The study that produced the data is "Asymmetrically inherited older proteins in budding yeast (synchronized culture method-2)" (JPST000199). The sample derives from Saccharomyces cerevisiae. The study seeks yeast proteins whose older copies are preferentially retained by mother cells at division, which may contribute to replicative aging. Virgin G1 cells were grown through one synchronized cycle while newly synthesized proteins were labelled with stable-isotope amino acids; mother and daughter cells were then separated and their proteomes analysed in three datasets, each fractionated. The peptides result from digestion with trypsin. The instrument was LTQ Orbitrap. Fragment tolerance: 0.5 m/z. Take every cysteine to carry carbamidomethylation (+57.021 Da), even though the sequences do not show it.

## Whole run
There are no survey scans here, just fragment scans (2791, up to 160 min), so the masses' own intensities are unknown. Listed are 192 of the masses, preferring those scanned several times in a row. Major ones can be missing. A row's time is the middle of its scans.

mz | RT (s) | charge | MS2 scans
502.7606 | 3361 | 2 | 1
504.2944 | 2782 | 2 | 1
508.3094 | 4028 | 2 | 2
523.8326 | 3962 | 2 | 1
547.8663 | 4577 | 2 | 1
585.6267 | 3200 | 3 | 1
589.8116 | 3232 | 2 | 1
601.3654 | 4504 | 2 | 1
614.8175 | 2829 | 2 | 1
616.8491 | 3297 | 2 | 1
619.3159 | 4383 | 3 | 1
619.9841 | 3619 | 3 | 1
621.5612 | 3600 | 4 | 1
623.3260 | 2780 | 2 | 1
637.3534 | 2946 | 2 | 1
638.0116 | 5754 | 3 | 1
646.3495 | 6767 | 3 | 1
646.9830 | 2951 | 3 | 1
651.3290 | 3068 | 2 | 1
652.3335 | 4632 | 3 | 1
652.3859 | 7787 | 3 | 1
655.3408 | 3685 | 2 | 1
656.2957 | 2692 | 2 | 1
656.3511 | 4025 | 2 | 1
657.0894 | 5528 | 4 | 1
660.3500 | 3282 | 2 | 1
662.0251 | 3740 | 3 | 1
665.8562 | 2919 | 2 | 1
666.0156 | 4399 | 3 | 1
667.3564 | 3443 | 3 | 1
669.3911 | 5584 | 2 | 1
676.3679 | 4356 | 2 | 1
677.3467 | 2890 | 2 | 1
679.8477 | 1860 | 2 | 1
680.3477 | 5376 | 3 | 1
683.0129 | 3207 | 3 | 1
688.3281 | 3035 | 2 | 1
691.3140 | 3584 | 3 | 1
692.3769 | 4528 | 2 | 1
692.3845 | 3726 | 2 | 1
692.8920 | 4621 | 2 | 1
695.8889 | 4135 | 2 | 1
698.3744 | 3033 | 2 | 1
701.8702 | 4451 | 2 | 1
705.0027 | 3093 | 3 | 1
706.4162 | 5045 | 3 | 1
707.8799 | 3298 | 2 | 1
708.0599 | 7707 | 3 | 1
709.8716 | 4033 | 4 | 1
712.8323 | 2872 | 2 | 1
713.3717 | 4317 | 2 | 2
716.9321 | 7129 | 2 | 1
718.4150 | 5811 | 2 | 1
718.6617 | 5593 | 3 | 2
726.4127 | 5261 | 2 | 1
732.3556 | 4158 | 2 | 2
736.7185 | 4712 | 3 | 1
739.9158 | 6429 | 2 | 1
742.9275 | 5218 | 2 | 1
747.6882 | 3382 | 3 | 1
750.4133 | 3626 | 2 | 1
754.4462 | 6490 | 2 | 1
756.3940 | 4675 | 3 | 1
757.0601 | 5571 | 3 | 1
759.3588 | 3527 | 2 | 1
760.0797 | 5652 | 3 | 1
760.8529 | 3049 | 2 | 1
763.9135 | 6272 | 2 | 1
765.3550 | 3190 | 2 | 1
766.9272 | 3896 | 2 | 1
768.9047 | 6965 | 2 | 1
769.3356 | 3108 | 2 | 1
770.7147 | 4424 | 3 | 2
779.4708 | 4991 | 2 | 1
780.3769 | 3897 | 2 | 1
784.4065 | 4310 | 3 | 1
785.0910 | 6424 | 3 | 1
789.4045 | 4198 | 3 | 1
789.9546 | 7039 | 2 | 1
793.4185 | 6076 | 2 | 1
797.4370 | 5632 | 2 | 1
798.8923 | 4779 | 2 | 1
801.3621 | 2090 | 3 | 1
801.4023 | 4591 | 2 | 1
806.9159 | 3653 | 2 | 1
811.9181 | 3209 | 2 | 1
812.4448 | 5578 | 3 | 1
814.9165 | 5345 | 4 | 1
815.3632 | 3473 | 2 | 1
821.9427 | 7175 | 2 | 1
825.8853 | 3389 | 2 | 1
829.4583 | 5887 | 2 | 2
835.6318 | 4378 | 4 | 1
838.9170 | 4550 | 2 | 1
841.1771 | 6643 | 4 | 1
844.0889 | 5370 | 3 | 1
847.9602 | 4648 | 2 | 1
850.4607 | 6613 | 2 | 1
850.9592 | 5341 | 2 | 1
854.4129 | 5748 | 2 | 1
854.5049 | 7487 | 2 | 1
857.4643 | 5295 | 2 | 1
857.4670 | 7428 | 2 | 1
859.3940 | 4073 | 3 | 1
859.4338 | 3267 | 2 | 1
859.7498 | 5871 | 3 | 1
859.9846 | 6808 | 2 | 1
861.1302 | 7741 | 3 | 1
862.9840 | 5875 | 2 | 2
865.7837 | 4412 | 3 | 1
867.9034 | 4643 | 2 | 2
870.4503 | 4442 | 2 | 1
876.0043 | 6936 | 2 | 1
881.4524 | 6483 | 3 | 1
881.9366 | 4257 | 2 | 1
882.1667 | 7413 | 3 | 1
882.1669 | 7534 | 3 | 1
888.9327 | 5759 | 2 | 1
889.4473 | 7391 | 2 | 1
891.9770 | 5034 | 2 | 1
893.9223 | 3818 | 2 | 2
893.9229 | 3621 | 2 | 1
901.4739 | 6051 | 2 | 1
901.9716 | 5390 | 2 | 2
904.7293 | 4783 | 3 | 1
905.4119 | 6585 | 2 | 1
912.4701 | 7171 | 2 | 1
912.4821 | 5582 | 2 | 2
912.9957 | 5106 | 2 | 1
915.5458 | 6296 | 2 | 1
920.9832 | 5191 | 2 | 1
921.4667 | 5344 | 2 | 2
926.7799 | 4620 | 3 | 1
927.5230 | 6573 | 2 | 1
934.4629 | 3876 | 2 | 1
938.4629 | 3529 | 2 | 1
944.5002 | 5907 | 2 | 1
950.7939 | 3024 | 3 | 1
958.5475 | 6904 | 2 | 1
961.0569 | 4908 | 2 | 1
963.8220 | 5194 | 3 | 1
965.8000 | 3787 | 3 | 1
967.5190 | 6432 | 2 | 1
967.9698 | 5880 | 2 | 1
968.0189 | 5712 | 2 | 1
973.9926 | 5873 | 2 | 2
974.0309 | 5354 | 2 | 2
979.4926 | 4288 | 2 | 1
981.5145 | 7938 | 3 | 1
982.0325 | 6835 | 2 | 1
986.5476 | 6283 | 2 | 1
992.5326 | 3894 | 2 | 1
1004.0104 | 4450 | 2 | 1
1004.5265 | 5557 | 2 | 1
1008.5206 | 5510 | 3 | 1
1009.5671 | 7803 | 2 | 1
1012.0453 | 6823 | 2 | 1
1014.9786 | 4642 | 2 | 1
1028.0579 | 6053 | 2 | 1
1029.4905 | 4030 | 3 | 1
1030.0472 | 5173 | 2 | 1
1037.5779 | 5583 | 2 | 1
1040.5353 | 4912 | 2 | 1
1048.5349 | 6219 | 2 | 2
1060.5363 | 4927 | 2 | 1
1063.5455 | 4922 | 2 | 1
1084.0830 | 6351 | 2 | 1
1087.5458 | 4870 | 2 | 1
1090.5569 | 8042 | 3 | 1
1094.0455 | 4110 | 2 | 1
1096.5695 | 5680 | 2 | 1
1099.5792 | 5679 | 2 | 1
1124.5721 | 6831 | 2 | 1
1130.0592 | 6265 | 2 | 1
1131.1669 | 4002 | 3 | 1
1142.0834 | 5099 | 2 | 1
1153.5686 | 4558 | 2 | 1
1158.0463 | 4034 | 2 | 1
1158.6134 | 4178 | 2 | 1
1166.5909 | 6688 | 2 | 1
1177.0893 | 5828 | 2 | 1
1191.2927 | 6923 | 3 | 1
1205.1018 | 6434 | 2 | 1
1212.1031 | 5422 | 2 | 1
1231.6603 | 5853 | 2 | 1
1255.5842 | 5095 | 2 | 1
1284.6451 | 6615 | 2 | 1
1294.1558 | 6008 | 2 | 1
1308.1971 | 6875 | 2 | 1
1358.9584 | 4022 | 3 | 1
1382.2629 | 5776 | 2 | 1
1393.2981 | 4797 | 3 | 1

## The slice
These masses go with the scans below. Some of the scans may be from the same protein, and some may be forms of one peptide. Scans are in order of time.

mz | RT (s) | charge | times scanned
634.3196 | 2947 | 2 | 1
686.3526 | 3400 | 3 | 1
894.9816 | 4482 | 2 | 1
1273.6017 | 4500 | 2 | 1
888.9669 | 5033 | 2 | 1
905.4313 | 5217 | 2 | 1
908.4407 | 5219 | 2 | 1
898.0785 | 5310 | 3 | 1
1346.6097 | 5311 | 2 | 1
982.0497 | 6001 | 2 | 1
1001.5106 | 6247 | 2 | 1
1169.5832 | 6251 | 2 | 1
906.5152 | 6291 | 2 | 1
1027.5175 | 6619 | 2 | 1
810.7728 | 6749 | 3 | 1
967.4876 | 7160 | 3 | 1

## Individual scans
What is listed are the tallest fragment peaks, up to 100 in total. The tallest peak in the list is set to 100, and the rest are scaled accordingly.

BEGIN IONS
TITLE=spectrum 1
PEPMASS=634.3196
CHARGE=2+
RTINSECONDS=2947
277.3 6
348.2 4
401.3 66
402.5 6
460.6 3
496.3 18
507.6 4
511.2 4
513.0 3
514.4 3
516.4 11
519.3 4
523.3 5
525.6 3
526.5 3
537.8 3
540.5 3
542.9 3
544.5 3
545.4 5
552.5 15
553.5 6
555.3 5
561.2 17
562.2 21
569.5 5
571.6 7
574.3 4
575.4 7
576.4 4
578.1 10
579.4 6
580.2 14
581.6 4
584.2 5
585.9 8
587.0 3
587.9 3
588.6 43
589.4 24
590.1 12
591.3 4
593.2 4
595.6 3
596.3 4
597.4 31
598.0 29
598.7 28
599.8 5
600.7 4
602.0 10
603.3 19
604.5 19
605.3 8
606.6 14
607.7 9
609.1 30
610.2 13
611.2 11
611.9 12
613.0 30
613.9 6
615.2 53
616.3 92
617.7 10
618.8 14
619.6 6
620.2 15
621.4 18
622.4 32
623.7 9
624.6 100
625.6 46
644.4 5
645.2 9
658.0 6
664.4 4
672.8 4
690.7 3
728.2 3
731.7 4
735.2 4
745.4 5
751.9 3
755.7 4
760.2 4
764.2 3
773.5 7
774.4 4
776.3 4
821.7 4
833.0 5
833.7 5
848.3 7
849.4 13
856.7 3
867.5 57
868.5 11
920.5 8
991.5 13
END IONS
Match: IYAFEKDPER, 99%
From: 25S rRNA (cytosine(2278)-C(5))-methyltransferase (RCM1, P53972)
Annotation: [(401.3, "y3"), (867.5, "b7"), (496.3, "y8^2+"), (849.4, "b7-H2O"), (991.5, "y8"), (868.5, "b7 isotope"), (516.4, "y4"), (578.1, "y9^2+"), (920.5, "y7"), (773.5, "y6"), (277.3, "b2"), (402.5, "y3 isotope"), (644.4, "y5"), (348.2, "b3"), (774.4, "y6 isotope")]

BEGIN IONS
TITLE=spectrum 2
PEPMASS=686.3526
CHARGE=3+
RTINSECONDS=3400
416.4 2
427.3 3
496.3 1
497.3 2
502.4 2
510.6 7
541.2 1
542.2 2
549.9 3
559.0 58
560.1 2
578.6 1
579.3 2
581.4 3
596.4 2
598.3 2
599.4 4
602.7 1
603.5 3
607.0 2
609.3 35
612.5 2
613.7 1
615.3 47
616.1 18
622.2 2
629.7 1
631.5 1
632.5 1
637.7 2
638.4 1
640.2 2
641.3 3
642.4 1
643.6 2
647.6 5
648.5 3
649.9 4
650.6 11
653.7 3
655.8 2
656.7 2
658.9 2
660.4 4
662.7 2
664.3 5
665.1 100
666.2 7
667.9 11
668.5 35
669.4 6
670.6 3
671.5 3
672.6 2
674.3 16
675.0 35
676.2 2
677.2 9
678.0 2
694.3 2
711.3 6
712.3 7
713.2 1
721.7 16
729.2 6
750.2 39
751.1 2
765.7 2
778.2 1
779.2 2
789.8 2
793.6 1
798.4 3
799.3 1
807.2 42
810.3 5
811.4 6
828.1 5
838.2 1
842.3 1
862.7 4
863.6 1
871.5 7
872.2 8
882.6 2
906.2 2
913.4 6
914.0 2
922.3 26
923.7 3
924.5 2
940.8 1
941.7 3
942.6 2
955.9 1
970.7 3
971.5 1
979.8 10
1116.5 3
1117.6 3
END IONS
Match: VDTENGIVIPHAHGDEVVR, 99%
From: Uncharacterized WD repeat-containing protein YNL035C (YNL035C, P53962)
Annotation: [(665.1, "y12^2+"), (559.0, "b5 or y10^2+"), (615.3, "y11^2+"), (807.2, "y15^2+"), (750.2, "y14^2+"), (922.3, "y17^2+"), (721.7, "y13^2+"), (674.3, "y6"), (979.8, "y18^2+"), (871.5, "y16^2+"), (729.2, "b7"), (810.3, "b8-H2O"), (1116.5, "y10")]

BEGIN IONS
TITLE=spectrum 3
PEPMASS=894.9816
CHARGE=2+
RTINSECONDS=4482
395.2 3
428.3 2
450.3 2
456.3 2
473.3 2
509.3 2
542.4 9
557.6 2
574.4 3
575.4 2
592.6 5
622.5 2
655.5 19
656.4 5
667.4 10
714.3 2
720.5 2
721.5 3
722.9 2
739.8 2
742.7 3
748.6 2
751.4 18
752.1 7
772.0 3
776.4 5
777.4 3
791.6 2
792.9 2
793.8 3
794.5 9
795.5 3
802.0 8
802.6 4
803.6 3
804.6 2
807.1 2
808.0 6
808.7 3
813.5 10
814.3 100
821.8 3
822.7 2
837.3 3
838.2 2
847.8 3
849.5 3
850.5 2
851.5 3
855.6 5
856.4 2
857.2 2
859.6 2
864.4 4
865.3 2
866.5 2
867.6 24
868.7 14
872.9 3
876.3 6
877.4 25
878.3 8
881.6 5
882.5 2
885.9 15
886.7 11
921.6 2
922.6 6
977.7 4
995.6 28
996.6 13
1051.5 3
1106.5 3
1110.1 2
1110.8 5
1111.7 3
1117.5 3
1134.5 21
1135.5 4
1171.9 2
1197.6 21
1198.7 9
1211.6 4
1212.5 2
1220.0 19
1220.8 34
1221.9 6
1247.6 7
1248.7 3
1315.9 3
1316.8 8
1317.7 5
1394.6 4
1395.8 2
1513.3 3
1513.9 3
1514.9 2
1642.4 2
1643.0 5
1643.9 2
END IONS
Match: WTGQLSDK[+6.0201]PDIFLEK[+6.0201], 99%
From: Vacuolar transporter chaperone complex subunit 2 (VTC2, P43585)
Annotation: [(867.6, "y7"), (1134.5, "b10"), (655.5, "y5"), (751.4, "y13^2+"), (885.9, "prec-H2O^2+"), (868.7, "y7 isotope"), (542.4, "y4"), (802.0, "y14^2+"), (1316.8, "y11"), (1247.6, "b11"), (922.6, "b8"), (1317.7, "y11 isotope"), (1135.5, "b10 isotope"), (395.2, "y3"), (849.5, "y7-H2O"), (1248.7, "b11 isotope"), (1117.5, "b10-NH3"), (473.3, "b4"), (456.3, "b4-NH3")]

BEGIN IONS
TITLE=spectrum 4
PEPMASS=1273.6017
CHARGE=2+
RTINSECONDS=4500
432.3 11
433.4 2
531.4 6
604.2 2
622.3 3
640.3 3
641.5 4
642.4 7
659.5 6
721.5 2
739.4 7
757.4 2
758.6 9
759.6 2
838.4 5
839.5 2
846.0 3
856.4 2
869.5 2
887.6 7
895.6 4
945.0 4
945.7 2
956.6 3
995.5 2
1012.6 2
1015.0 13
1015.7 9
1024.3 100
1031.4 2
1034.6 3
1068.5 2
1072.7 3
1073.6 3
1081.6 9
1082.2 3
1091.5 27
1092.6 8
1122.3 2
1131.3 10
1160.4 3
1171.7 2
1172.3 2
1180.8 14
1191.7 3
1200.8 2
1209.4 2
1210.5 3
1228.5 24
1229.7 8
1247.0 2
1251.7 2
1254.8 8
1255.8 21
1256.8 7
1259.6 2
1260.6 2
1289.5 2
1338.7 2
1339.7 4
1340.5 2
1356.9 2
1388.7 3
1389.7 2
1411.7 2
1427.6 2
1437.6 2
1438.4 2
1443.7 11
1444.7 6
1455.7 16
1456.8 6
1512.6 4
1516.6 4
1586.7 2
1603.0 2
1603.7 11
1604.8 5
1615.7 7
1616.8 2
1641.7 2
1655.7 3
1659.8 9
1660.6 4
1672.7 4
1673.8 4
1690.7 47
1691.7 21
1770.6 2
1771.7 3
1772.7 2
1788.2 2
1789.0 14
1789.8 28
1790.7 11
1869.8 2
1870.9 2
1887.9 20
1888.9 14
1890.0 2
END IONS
Match: GEVVDGTVVSCSQHGFEVQVGPMK, 99%
From: DNA-directed RNA polymerase II subunit RPB7 (RPB7, P34087)
Annotation: [(1024.3, "y19^2+"), (1690.7, "y15"), (1789.8, "y16"), (1091.5, "y10"), (1228.5, "y11"), (1691.7, "y15 isotope"), (1887.9, "b18"), (1455.7, "b14"), (1789.0, "b17"), (1888.9, "y17"), (1180.8, "y22^2+"), (1015.0, "y19-H2O^2+"), (1790.7, "y16 isotope"), (1443.7, "y13"), (1603.7, "y14"), (432.3, "y4"), (1131.3, "y21^2+"), (758.6, "y7"), (1081.6, "y20^2+"), (1659.8, "b16"), (1092.6, "y10 isotope"), (1229.7, "y11 isotope"), (739.4, "b8-H2O"), (887.6, "y8"), (642.4, "y6-NH3"), (1456.8, "b14 isotope"), (659.5, "y6"), (531.4, "y5"), (1444.7, "y13 isotope"), (838.4, "b9-H2O"), (1604.8, "y14 isotope"), (895.6, "y16^2+"), (1672.7, "y15-H2O"), (1339.7, "y12-NH3"), (1660.6, "b16 isotope"), (1512.6, "b15"), (641.5, "y6-H2O"), (1034.6, "y9"), (640.3, "b7-H2O"), (846.0, "y15^2+"), (1890.0, "y17 isotope"), (1869.8, "b18-H2O"), (759.6, "y7 isotope"), (1340.5, "y12-NH3 isotope"), (995.5, "y18^2+"), (1338.7, "y12-H2O"), (1437.6, "b14-H2O"), (1586.7, "y14-NH3"), (839.5, "b9-H2O isotope"), (757.4, "b8"), (433.4, "y4 isotope"), (856.4, "b9")]

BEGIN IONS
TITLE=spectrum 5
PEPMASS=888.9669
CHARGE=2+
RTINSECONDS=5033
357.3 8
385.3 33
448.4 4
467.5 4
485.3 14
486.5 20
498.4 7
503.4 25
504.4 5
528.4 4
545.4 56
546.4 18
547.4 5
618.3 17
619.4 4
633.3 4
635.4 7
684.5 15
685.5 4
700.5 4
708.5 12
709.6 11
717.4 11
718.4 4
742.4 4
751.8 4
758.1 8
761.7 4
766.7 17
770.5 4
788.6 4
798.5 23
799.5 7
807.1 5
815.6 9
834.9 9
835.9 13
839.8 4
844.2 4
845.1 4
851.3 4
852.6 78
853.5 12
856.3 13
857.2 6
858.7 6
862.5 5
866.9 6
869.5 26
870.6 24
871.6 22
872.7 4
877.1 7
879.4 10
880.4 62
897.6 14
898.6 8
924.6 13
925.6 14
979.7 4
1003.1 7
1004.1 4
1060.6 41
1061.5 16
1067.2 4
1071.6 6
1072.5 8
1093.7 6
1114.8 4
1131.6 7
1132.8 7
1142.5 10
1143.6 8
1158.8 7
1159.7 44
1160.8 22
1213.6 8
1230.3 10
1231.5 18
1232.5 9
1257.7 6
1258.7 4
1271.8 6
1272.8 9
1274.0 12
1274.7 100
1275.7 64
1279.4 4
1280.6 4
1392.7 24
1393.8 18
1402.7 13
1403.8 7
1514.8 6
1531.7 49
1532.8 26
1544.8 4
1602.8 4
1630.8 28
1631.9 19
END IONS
Match: RIDLWNVYVDQEVK, 99%
From: rRNA biogenesis protein RRP5 (RRP5, Q05022)
Annotation: [(1274.7, "b10"), (1275.7, "b10 isotope"), (880.4, "y7"), (1531.7, "b12"), (1159.7, "b9"), (1060.6, "b8"), (385.3, "b3"), (1630.8, "b13"), (1532.8, "b12 isotope"), (869.5, "a7"), (503.4, "y4"), (1392.7, "y11"), (798.5, "b6"), (1160.8, "b9 isotope"), (1631.9, "b13 isotope"), (1393.8, "y11 isotope"), (618.3, "y5"), (1061.5, "b8 isotope"), (684.5, "b5"), (485.3, "y4-H2O"), (897.6, "b7"), (1402.7, "b11"), (717.4, "y6"), (879.4, "b7-H2O"), (898.6, "b7 isotope"), (799.5, "b6 isotope"), (1403.8, "b11 isotope"), (498.4, "b4"), (1131.6, "a9"), (1257.7, "b10-NH3"), (1093.7, "y9"), (1514.8, "b12-NH3"), (504.4, "y4 isotope"), (862.5, "y7-H2O"), (685.5, "b5 isotope"), (718.4, "y6 isotope"), (770.5, "a6"), (979.7, "y8"), (619.4, "y5 isotope"), (1258.7, "b10-NH3 isotope"), (700.5, "y6-NH3")]

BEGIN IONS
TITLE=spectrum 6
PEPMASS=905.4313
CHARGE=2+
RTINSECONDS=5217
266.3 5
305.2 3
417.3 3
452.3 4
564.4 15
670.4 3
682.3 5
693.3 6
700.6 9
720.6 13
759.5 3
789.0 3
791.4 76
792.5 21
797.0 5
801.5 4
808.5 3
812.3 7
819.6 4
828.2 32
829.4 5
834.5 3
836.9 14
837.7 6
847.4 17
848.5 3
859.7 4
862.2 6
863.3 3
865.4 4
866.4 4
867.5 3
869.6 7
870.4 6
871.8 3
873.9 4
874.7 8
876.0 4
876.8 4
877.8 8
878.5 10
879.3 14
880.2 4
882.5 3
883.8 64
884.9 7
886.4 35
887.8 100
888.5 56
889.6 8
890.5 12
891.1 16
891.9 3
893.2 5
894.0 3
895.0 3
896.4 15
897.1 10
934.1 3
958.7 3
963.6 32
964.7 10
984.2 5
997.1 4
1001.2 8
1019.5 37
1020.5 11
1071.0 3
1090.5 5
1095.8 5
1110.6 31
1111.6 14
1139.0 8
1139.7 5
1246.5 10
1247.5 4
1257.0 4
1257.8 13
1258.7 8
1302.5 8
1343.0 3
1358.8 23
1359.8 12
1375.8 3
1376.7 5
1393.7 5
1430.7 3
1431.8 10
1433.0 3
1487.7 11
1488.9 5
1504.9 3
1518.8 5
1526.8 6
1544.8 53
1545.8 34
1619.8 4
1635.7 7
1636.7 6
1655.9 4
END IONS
Match: HQGETFFGDAGVFLER, 99%
From: Urea amidolyase (DUR1,2, P32528)
Annotation: [(791.4, "y7"), (1544.8, "y14"), (1019.5, "b9"), (886.4, "b8-H2O"), (1545.8, "y14 isotope"), (828.2, "y15-H2O^2+"), (963.6, "y9"), (1110.6, "y10"), (1358.8, "y12"), (792.5, "y7 isotope"), (847.4, "b7"), (564.4, "y4"), (896.4, "prec-H2O^2+"), (836.9, "y15^2+"), (1111.6, "y10 isotope"), (720.6, "y6"), (1257.8, "y11"), (1359.8, "y12 isotope"), (1020.5, "b9 isotope"), (1487.7, "y13"), (1246.5, "b12"), (964.7, "y9 isotope"), (1258.7, "y11 isotope"), (1635.7, "b15"), (1526.8, "y14-H2O"), (1636.7, "b15 isotope"), (1090.5, "b10"), (682.3, "b6-H2O"), (1376.7, "b13-NH3"), (1393.7, "b13"), (266.3, "b2"), (1247.5, "b12 isotope"), (452.3, "b4"), (1655.9, "y15-NH3"), (1375.8, "b13-H2O"), (848.5, "b7 isotope"), (417.3, "y3"), (305.2, "b3-H2O")]

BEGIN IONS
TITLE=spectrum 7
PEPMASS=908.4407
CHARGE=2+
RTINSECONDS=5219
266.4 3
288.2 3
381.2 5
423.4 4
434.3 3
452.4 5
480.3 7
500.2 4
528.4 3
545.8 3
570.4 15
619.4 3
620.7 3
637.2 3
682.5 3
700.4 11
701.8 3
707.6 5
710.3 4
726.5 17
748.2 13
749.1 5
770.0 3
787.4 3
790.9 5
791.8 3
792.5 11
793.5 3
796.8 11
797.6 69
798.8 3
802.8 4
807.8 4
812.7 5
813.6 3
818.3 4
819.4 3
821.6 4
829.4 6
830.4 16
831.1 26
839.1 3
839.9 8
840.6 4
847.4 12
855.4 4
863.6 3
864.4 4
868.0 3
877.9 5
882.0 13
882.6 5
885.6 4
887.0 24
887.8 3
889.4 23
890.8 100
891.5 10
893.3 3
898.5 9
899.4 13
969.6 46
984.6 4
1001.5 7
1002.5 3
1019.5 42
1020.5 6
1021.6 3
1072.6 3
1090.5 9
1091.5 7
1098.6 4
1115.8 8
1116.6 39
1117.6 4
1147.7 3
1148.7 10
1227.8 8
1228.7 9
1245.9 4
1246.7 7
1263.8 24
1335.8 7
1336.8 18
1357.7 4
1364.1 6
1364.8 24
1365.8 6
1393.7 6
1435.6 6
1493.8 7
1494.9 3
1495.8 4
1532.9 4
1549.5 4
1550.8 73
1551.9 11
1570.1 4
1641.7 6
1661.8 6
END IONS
Against scan 6, the neutral mass is about 6.02 Da heavier. Shared peaks include that scan's b2, b4, b7, b9, b10 and b13. Moved by the same mass: that scan's y3 to 423.4, y4 to 570.4, y6 to 726.5, y7 to 797.6, y9 to 969.6.
Match: HQGETFFGDAGVFLER[+6.0201], 99%
From: Urea amidolyase (DUR1,2, P32528)
Annotation: [(1550.8, "y14"), (797.6, "y7"), (969.6, "y9"), (1019.5, "b9"), (1116.6, "y10"), (831.1, "y15-H2O^2+"), (1364.8, "y12"), (1263.8, "y11"), (726.5, "y6"), (830.4, "b7-NH3"), (570.4, "y4"), (899.4, "prec-H2O^2+"), (847.4, "b7"), (1551.9, "y14 isotope"), (700.4, "b6"), (1228.7, "b12-H2O"), (1090.5, "b10"), (1091.5, "b10 isotope"), (1001.5, "b9-H2O"), (1493.8, "y13"), (1020.5, "b9 isotope"), (1661.8, "y15-NH3"), (829.4, "b7-H2O"), (1393.7, "b13"), (452.4, "b4"), (423.4, "y3"), (1117.6, "y10 isotope"), (1532.9, "y14-H2O"), (1098.6, "y10-H2O"), (682.5, "b6-H2O"), (1072.6, "b10-H2O"), (1147.7, "b11"), (266.4, "b2"), (1494.9, "y13 isotope"), (434.3, "b4-H2O"), (798.8, "y7 isotope")]

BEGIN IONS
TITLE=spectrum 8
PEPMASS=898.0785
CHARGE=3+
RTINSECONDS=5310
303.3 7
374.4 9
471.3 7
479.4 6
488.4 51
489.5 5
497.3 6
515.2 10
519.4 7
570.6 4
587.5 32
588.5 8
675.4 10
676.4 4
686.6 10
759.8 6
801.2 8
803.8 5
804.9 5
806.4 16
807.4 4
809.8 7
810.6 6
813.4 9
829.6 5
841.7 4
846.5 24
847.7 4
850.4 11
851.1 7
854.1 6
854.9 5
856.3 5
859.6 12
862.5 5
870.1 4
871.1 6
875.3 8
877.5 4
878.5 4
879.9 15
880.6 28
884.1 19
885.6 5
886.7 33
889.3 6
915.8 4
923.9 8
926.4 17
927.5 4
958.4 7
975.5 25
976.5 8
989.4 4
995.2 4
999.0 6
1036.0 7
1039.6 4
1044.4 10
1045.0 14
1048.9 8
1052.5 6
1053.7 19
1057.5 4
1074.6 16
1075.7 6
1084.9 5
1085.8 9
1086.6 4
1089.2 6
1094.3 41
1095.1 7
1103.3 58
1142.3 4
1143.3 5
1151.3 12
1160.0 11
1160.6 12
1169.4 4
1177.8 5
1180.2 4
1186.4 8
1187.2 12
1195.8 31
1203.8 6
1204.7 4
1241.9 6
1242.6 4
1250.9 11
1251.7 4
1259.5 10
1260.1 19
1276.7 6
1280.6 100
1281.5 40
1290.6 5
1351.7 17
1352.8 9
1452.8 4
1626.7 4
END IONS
Match: FWHNDIICTTNSEVECVVNAQR, 99%
From: Transcription elongation factor SPT6 (SPT6, P23615)
Annotation: [(1103.3, "b18^2+"), (488.4, "y4"), (1094.3, "b18-H2O^2+"), (587.5, "y5"), (1195.8, "b20^2+"), (975.5, "y8"), (846.5, "y7"), (1053.7, "b17^2+"), (884.1, "y15^2+"), (926.4, "b7"), (1074.6, "y9"), (1151.3, "b19-H2O^2+"), (859.6, "b14^2+"), (1160.0, "b19^2+"), (1250.9, "b21-H2O^2+"), (850.4, "b14-H2O^2+"), (1259.5, "b21^2+"), (686.6, "y6"), (813.4, "b6"), (374.4, "y3"), (976.5, "y8 isotope"), (923.9, "b15^2+"), (588.5, "y5 isotope"), (303.3, "y2"), (1075.7, "y9 isotope"), (1203.8, "y10"), (1290.6, "y11"), (489.5, "y4 isotope"), (1204.7, "y10 isotope"), (927.5, "b7 isotope"), (1180.2, "y20^2+"), (847.7, "y7 isotope")]

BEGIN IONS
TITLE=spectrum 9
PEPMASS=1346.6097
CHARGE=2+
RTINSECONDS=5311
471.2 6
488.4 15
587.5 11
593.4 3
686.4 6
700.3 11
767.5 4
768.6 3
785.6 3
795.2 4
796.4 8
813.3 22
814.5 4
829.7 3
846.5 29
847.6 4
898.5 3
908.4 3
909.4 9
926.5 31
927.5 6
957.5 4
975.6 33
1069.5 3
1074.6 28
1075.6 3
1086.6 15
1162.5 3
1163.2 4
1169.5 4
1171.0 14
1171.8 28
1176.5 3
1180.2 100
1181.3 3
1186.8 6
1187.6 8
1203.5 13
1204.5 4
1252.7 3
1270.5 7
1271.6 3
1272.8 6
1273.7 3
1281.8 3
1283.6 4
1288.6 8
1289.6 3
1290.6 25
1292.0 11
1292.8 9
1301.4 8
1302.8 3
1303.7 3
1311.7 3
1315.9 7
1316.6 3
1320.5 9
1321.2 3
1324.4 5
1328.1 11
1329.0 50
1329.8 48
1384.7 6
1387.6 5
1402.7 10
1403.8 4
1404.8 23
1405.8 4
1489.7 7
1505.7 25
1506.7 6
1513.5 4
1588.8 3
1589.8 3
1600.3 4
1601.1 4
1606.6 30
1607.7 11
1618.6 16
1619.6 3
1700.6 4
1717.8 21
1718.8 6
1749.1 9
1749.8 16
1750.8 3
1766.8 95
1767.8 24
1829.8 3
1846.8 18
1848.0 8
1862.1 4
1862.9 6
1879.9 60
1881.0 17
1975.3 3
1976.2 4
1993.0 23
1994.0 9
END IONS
The same neutral mass as scan 8, at another charge and at about the same time. Recurring here: scan 8's y5, y6, y7, y8, y9, y10, y11 and y20^2+.
Match: FWHNDIICTTNSEVECVVNAQR, 99%
From: Transcription elongation factor SPT6 (SPT6, P23615)
Annotation: [(1180.2, "y20^2+"), (1766.8, "y15"), (1879.9, "y16"), (975.6, "y8"), (926.5, "b7"), (1606.6, "y14"), (846.5, "y7"), (1074.6, "y9"), (1290.6, "y11"), (1505.7, "y13"), (1767.8, "y15 isotope"), (1993.0, "y17"), (1404.8, "y12"), (813.3, "b6"), (1717.8, "b14"), (1846.8, "b15"), (1881.0, "y16 isotope"), (1618.6, "b13"), (1749.8, "y15-NH3"), (1086.6, "b8"), (488.4, "y4"), (1203.5, "y10"), (587.5, "y5"), (1607.7, "y14 isotope"), (700.3, "b5"), (1402.7, "b11"), (909.4, "b7-NH3"), (1994.0, "y17 isotope"), (1848.0, "b15 isotope"), (1187.6, "b9"), (1288.6, "b10"), (796.4, "b6-NH3"), (1270.5, "b10-H2O"), (1489.7, "b12"), (686.4, "y6"), (1862.9, "y16-NH3"), (1506.7, "y13 isotope"), (1718.8, "b14 isotope"), (927.5, "b7 isotope"), (1384.7, "b11-H2O"), (1387.6, "y12-NH3"), (957.5, "y8-H2O"), (814.5, "b6 isotope"), (1405.8, "y12 isotope"), (847.6, "y7 isotope"), (1403.8, "b11 isotope"), (1204.5, "y10 isotope"), (1169.5, "b9-H2O"), (1075.6, "y9 isotope"), (1619.6, "b13 isotope"), (1069.5, "b8-NH3"), (898.5, "a7"), (1750.8, "y15-NH3 isotope"), (1289.6, "b10 isotope"), (1588.8, "y14-H2O"), (908.4, "b7-H2O"), (1829.8, "b15-NH3")]

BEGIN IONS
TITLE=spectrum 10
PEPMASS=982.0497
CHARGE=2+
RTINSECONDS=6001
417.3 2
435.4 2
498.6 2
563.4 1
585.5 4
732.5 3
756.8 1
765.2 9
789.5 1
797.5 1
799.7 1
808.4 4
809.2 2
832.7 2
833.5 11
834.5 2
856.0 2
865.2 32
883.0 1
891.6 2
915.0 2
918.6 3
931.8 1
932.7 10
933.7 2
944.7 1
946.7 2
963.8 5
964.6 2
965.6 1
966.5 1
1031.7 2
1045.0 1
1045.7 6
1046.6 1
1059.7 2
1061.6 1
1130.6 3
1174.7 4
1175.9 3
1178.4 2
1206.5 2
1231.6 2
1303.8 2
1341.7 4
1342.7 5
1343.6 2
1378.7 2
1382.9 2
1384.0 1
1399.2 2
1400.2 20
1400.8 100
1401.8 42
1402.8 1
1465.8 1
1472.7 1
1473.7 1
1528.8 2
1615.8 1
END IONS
Match: LDISK[+6.0201]PEEIVTFSGFLR[+6.0201], 99%
From: NADPH-dependent 1-acyldihydroxyacetone phosphate reductase (AYR1, P40471)
Annotation: [(1400.8, "y12"), (1401.8, "y12 isotope"), (833.5, "y7"), (932.7, "y8"), (1045.7, "y9"), (1174.7, "y10"), (585.5, "y5"), (1130.6, "b10"), (732.5, "y6"), (1175.9, "y10 isotope"), (918.6, "b8"), (1378.7, "b12"), (834.5, "y7 isotope"), (1382.9, "y12-H2O"), (1303.8, "y11"), (933.7, "y8 isotope"), (1046.6, "y9 isotope"), (1384.0, "y12-H2O isotope")]

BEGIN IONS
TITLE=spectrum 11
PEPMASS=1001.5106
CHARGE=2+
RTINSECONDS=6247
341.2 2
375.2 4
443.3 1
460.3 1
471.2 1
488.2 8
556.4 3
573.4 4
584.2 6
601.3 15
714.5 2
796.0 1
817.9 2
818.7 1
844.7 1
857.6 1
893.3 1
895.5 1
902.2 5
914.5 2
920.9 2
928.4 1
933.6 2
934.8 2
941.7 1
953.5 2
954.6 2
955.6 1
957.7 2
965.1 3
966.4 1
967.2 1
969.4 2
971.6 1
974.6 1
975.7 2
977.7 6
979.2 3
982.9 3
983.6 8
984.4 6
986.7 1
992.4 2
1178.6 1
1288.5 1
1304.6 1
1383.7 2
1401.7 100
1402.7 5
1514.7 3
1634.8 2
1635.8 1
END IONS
Match: FINLIPFENSIYTSESK, 99%
From: Probable palmitoyltransferase AKR2 (AKR2, Q12013)
Annotation: [(1401.7, "y12"), (601.3, "b5"), (488.2, "b4"), (584.2, "b5-NH3"), (1402.7, "y12 isotope"), (375.2, "b3"), (573.4, "a5"), (1514.7, "y13"), (992.4, "prec-H2O^2+"), (914.5, "y8")]

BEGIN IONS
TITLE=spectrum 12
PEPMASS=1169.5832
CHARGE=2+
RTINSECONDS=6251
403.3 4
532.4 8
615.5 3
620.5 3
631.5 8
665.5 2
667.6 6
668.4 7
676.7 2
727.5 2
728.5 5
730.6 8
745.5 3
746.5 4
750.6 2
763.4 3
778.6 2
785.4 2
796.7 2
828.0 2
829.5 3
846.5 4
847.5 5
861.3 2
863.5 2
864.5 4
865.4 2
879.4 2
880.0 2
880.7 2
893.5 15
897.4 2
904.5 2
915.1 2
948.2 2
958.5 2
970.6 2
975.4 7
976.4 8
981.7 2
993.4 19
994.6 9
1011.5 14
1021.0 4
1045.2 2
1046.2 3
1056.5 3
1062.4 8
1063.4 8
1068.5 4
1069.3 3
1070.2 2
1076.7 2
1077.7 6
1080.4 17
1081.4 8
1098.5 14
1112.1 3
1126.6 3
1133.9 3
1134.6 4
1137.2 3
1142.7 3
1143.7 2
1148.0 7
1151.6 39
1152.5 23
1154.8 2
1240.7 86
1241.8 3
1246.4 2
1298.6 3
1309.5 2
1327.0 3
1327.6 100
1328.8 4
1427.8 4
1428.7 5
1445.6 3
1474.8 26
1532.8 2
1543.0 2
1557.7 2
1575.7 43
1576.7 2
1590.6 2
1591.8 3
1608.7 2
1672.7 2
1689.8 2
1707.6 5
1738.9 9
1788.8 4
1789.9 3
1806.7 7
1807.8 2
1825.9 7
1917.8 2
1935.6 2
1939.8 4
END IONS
Match: ALLTNSYTFSPSYYVVELDR, 99%
From: Monothiol glutaredoxin-7 (GRX7, P38068)
Annotation: [(1327.6, "y11"), (1240.7, "y10"), (1575.7, "y13"), (1474.8, "y12"), (993.4, "b9-H2O"), (1080.4, "b10-H2O"), (893.5, "y7"), (1011.5, "b9"), (1098.5, "b10"), (1738.9, "y14"), (532.4, "y4"), (1081.4, "b10-H2O isotope"), (631.5, "y5"), (730.6, "y6"), (1825.9, "y15"), (1806.7, "b16"), (1077.7, "y18^2+"), (847.5, "b8-NH3"), (1428.7, "b13-NH3"), (864.5, "b8"), (1021.0, "y17^2+"), (1328.8, "y11 isotope"), (1939.8, "y16"), (403.3, "y3"), (846.5, "b8-H2O"), (746.5, "b7-NH3"), (1427.8, "b13-H2O"), (1445.6, "b13"), (745.5, "b7-H2O"), (763.4, "b7"), (1591.8, "b14-NH3"), (1056.5, "y8"), (1126.6, "y9-NH3"), (1241.8, "y10 isotope"), (1557.7, "y13-H2O"), (1608.7, "b14"), (865.4, "b8 isotope"), (1576.7, "y13 isotope")]

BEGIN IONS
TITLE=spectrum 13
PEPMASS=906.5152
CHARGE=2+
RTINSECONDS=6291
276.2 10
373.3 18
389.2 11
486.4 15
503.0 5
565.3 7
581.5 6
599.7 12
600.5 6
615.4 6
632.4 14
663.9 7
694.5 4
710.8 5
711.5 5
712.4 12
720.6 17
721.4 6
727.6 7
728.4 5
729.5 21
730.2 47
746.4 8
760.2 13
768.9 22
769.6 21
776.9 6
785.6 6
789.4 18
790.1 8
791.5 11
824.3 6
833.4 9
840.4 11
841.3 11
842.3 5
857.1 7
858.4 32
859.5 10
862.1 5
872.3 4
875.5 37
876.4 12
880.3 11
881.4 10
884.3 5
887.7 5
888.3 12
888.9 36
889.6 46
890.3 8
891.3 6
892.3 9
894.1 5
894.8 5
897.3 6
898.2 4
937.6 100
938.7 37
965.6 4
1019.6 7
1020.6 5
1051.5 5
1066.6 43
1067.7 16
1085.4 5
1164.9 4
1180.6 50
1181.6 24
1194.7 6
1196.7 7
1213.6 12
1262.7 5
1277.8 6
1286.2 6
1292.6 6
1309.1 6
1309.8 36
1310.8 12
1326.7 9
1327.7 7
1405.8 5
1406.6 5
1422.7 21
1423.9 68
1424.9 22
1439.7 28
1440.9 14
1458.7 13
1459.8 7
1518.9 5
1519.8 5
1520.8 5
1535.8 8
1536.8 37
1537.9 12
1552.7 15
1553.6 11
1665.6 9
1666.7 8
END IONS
Match: FQINENEPLQLIILK, 99%
From: Calcipressin-like protein (RCN1, P36054)
Annotation: [(937.6, "y8"), (1423.9, "y12"), (1180.6, "y10"), (1066.6, "y9"), (875.5, "b7"), (938.7, "y8 isotope"), (1536.8, "y13"), (1309.8, "y11"), (858.4, "b7-NH3"), (1439.7, "b12"), (1181.6, "y10 isotope"), (1424.9, "y12 isotope"), (768.9, "y13^2+"), (1422.7, "b12-NH3"), (373.3, "y3"), (1067.7, "y9 isotope"), (1552.7, "b13"), (486.4, "y4"), (632.4, "b5"), (1440.9, "b12 isotope"), (712.4, "y12^2+"), (1310.8, "y11 isotope"), (1537.9, "y13 isotope"), (1213.6, "b10"), (876.4, "b7 isotope"), (1553.6, "b13 isotope"), (389.2, "b3"), (840.4, "y7"), (859.5, "b7-NH3 isotope"), (276.2, "b2"), (1326.7, "b11"), (1535.8, "b13-NH3"), (746.4, "b6"), (727.6, "y6"), (1327.7, "b11 isotope"), (1292.6, "y11-NH3"), (615.4, "b5-NH3"), (581.5, "y5-H2O"), (1519.8, "y13-NH3"), (1085.4, "b9"), (1518.9, "y13-H2O"), (1520.8, "y13-NH3 isotope"), (1405.8, "y12-H2O")]

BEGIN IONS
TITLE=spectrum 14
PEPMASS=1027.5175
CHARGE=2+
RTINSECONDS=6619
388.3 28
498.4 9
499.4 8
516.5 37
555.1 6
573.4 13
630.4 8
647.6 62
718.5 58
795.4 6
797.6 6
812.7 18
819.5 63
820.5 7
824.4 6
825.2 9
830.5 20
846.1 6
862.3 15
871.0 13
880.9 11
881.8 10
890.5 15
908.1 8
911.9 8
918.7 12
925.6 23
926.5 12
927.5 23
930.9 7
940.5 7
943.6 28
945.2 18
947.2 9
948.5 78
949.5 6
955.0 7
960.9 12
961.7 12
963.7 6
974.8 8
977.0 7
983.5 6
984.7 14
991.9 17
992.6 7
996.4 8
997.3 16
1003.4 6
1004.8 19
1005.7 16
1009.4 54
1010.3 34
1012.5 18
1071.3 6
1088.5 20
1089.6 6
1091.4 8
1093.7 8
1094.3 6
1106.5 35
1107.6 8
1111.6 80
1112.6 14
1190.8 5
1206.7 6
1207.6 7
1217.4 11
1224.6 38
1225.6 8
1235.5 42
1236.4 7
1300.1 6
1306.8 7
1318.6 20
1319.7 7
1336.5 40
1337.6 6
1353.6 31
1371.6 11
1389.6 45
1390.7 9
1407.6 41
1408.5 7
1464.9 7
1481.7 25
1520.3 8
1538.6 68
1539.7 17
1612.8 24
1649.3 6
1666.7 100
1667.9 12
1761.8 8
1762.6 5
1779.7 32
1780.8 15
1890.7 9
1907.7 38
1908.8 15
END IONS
Match: SLLQMQELYETAMQLQK, 99%
From: 3-methyl-2-oxobutanoate hydroxymethyltransferase (ECM31, P38122)
Annotation: [(1666.7, "b14"), (1111.6, "y9"), (948.5, "y8"), (1538.6, "b13"), (819.5, "y7"), (647.6, "y5"), (718.5, "y6"), (1389.6, "b12-H2O"), (1235.5, "b10"), (1407.6, "b12"), (1336.5, "b11"), (1224.6, "y10"), (1907.7, "b16"), (516.5, "y4"), (1106.5, "b9"), (1779.7, "b15"), (1353.6, "y11"), (943.6, "b8"), (388.3, "y3"), (1481.7, "y12"), (1612.8, "y13"), (925.6, "b8-H2O"), (927.5, "y15^2+"), (1318.6, "b11-H2O"), (830.5, "b7"), (1088.5, "b9-H2O"), (1539.7, "b13 isotope"), (1780.8, "b15 isotope"), (1908.8, "b16 isotope"), (1112.6, "y9 isotope"), (573.4, "b5"), (871.0, "y14^2+"), (1107.6, "b9 isotope"), (1225.6, "y10 isotope"), (1761.8, "b15-H2O"), (630.4, "y5-NH3"), (1408.5, "b12 isotope"), (820.5, "y7 isotope"), (1236.4, "b10 isotope"), (1206.7, "y10-H2O"), (949.5, "y8 isotope"), (555.1, "b5-H2O"), (1337.6, "b11 isotope")]

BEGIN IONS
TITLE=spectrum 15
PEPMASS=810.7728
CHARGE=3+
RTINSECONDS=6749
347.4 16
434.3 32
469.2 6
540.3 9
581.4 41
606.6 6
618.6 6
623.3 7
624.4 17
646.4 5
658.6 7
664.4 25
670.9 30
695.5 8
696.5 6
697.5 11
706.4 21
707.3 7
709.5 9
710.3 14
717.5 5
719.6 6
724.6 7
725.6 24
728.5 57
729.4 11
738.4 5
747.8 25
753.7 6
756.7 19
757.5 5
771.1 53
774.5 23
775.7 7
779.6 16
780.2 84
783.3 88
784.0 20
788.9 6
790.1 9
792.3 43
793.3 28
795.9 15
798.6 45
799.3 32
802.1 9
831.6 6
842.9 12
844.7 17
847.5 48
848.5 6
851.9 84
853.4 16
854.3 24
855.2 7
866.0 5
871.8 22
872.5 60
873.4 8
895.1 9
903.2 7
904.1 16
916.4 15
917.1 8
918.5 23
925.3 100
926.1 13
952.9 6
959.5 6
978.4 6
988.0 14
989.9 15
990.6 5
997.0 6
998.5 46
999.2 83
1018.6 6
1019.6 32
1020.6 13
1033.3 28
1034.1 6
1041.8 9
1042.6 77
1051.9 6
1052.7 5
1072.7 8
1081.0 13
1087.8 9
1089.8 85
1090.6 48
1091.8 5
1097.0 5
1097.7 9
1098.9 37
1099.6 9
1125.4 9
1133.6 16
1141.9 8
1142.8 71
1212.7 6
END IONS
Match: unidentified

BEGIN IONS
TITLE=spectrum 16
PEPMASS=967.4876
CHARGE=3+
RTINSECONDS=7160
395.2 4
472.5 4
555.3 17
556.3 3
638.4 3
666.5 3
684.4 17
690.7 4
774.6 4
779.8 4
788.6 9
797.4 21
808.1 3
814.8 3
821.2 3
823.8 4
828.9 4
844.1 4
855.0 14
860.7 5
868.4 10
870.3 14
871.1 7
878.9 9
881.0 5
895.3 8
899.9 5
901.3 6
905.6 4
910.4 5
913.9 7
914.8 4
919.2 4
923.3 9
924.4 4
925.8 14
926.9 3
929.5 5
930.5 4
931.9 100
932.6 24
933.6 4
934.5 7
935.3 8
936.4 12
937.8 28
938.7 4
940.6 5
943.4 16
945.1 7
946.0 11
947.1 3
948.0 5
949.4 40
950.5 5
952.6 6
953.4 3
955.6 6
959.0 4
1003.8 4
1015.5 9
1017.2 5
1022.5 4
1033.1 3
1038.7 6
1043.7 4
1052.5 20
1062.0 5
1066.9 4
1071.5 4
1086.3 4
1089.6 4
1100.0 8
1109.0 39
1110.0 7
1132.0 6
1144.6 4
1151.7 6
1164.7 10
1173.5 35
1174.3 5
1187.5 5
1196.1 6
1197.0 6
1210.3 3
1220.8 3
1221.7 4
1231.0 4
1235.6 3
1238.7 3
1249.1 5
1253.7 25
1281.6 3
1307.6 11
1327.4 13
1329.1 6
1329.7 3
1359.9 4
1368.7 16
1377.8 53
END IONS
Match: DQPLIRPINSSASTLYEFALECFTK, 99%
From: Long-chain-fatty-acid--CoA ligase 4 (FAA4, P47912)
Annotation: [(1377.8, "b24^2+"), (1109.0, "b20^2+"), (1173.5, "b21^2+"), (1253.7, "b22^2+"), (797.4, "y6"), (1052.5, "b19^2+"), (555.3, "y4"), (684.4, "y5"), (943.4, "b17^2+"), (1368.7, "b24-H2O^2+"), (1327.4, "b23^2+"), (1307.6, "y10"), (868.4, "y7"), (1164.7, "b21-H2O^2+"), (1015.5, "y8"), (878.9, "b16^2+"), (788.6, "b15-H2O^2+"), (1221.7, "b11"), (395.2, "y3"), (1144.6, "y9"), (1089.6, "y19^2+"), (556.3, "y4 isotope")]

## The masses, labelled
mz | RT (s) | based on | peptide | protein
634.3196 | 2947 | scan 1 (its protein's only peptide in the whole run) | IYAFEKDPER | RCM1 (rests on one peptide)
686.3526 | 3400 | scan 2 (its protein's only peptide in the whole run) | VDTENGIVIPHAHGDEVVR | YNL035C (rests on one peptide)
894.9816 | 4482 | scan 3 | WTGQLSDK[+6.0201]PDIFLEK[+6.0201] | VTC2
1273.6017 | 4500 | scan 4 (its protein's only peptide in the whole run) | GEVVDGTVVSCSQHGFEVQVGPMK | RPB7 (rests on one peptide)
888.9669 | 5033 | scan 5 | RIDLWNVYVDQEVK | RRP5
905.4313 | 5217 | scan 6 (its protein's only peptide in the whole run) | HQGETFFGDAGVFLER | DUR1,2 (rests on one peptide)
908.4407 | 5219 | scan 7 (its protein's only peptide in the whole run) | HQGETFFGDAGVFLER[+6.0201] | DUR1,2 (rests on one peptide)
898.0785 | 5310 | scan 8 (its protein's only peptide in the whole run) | FWHNDIICTTNSEVECVVNAQR | SPT6 (rests on one peptide)
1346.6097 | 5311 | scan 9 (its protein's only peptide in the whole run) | FWHNDIICTTNSEVECVVNAQR | SPT6 (rests on one peptide)
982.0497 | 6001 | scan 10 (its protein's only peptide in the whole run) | LDISK[+6.0201]PEEIVTFSGFLR[+6.0201] | AYR1 (rests on one peptide)
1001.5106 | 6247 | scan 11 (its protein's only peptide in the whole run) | FINLIPFENSIYTSESK | AKR2 (rests on one peptide)
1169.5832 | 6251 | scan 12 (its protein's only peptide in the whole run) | ALLTNSYTFSPSYYVVELDR | GRX7 (rests on one peptide)
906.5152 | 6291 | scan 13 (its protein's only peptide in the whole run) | FQINENEPLQLIILK | RCN1 (rests on one peptide)
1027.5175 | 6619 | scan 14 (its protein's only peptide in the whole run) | SLLQMQELYETAMQLQK | ECM31 (rests on one peptide)
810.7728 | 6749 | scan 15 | no label | -
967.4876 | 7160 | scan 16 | DQPLIRPINSSASTLYEFALECFTK | FAA4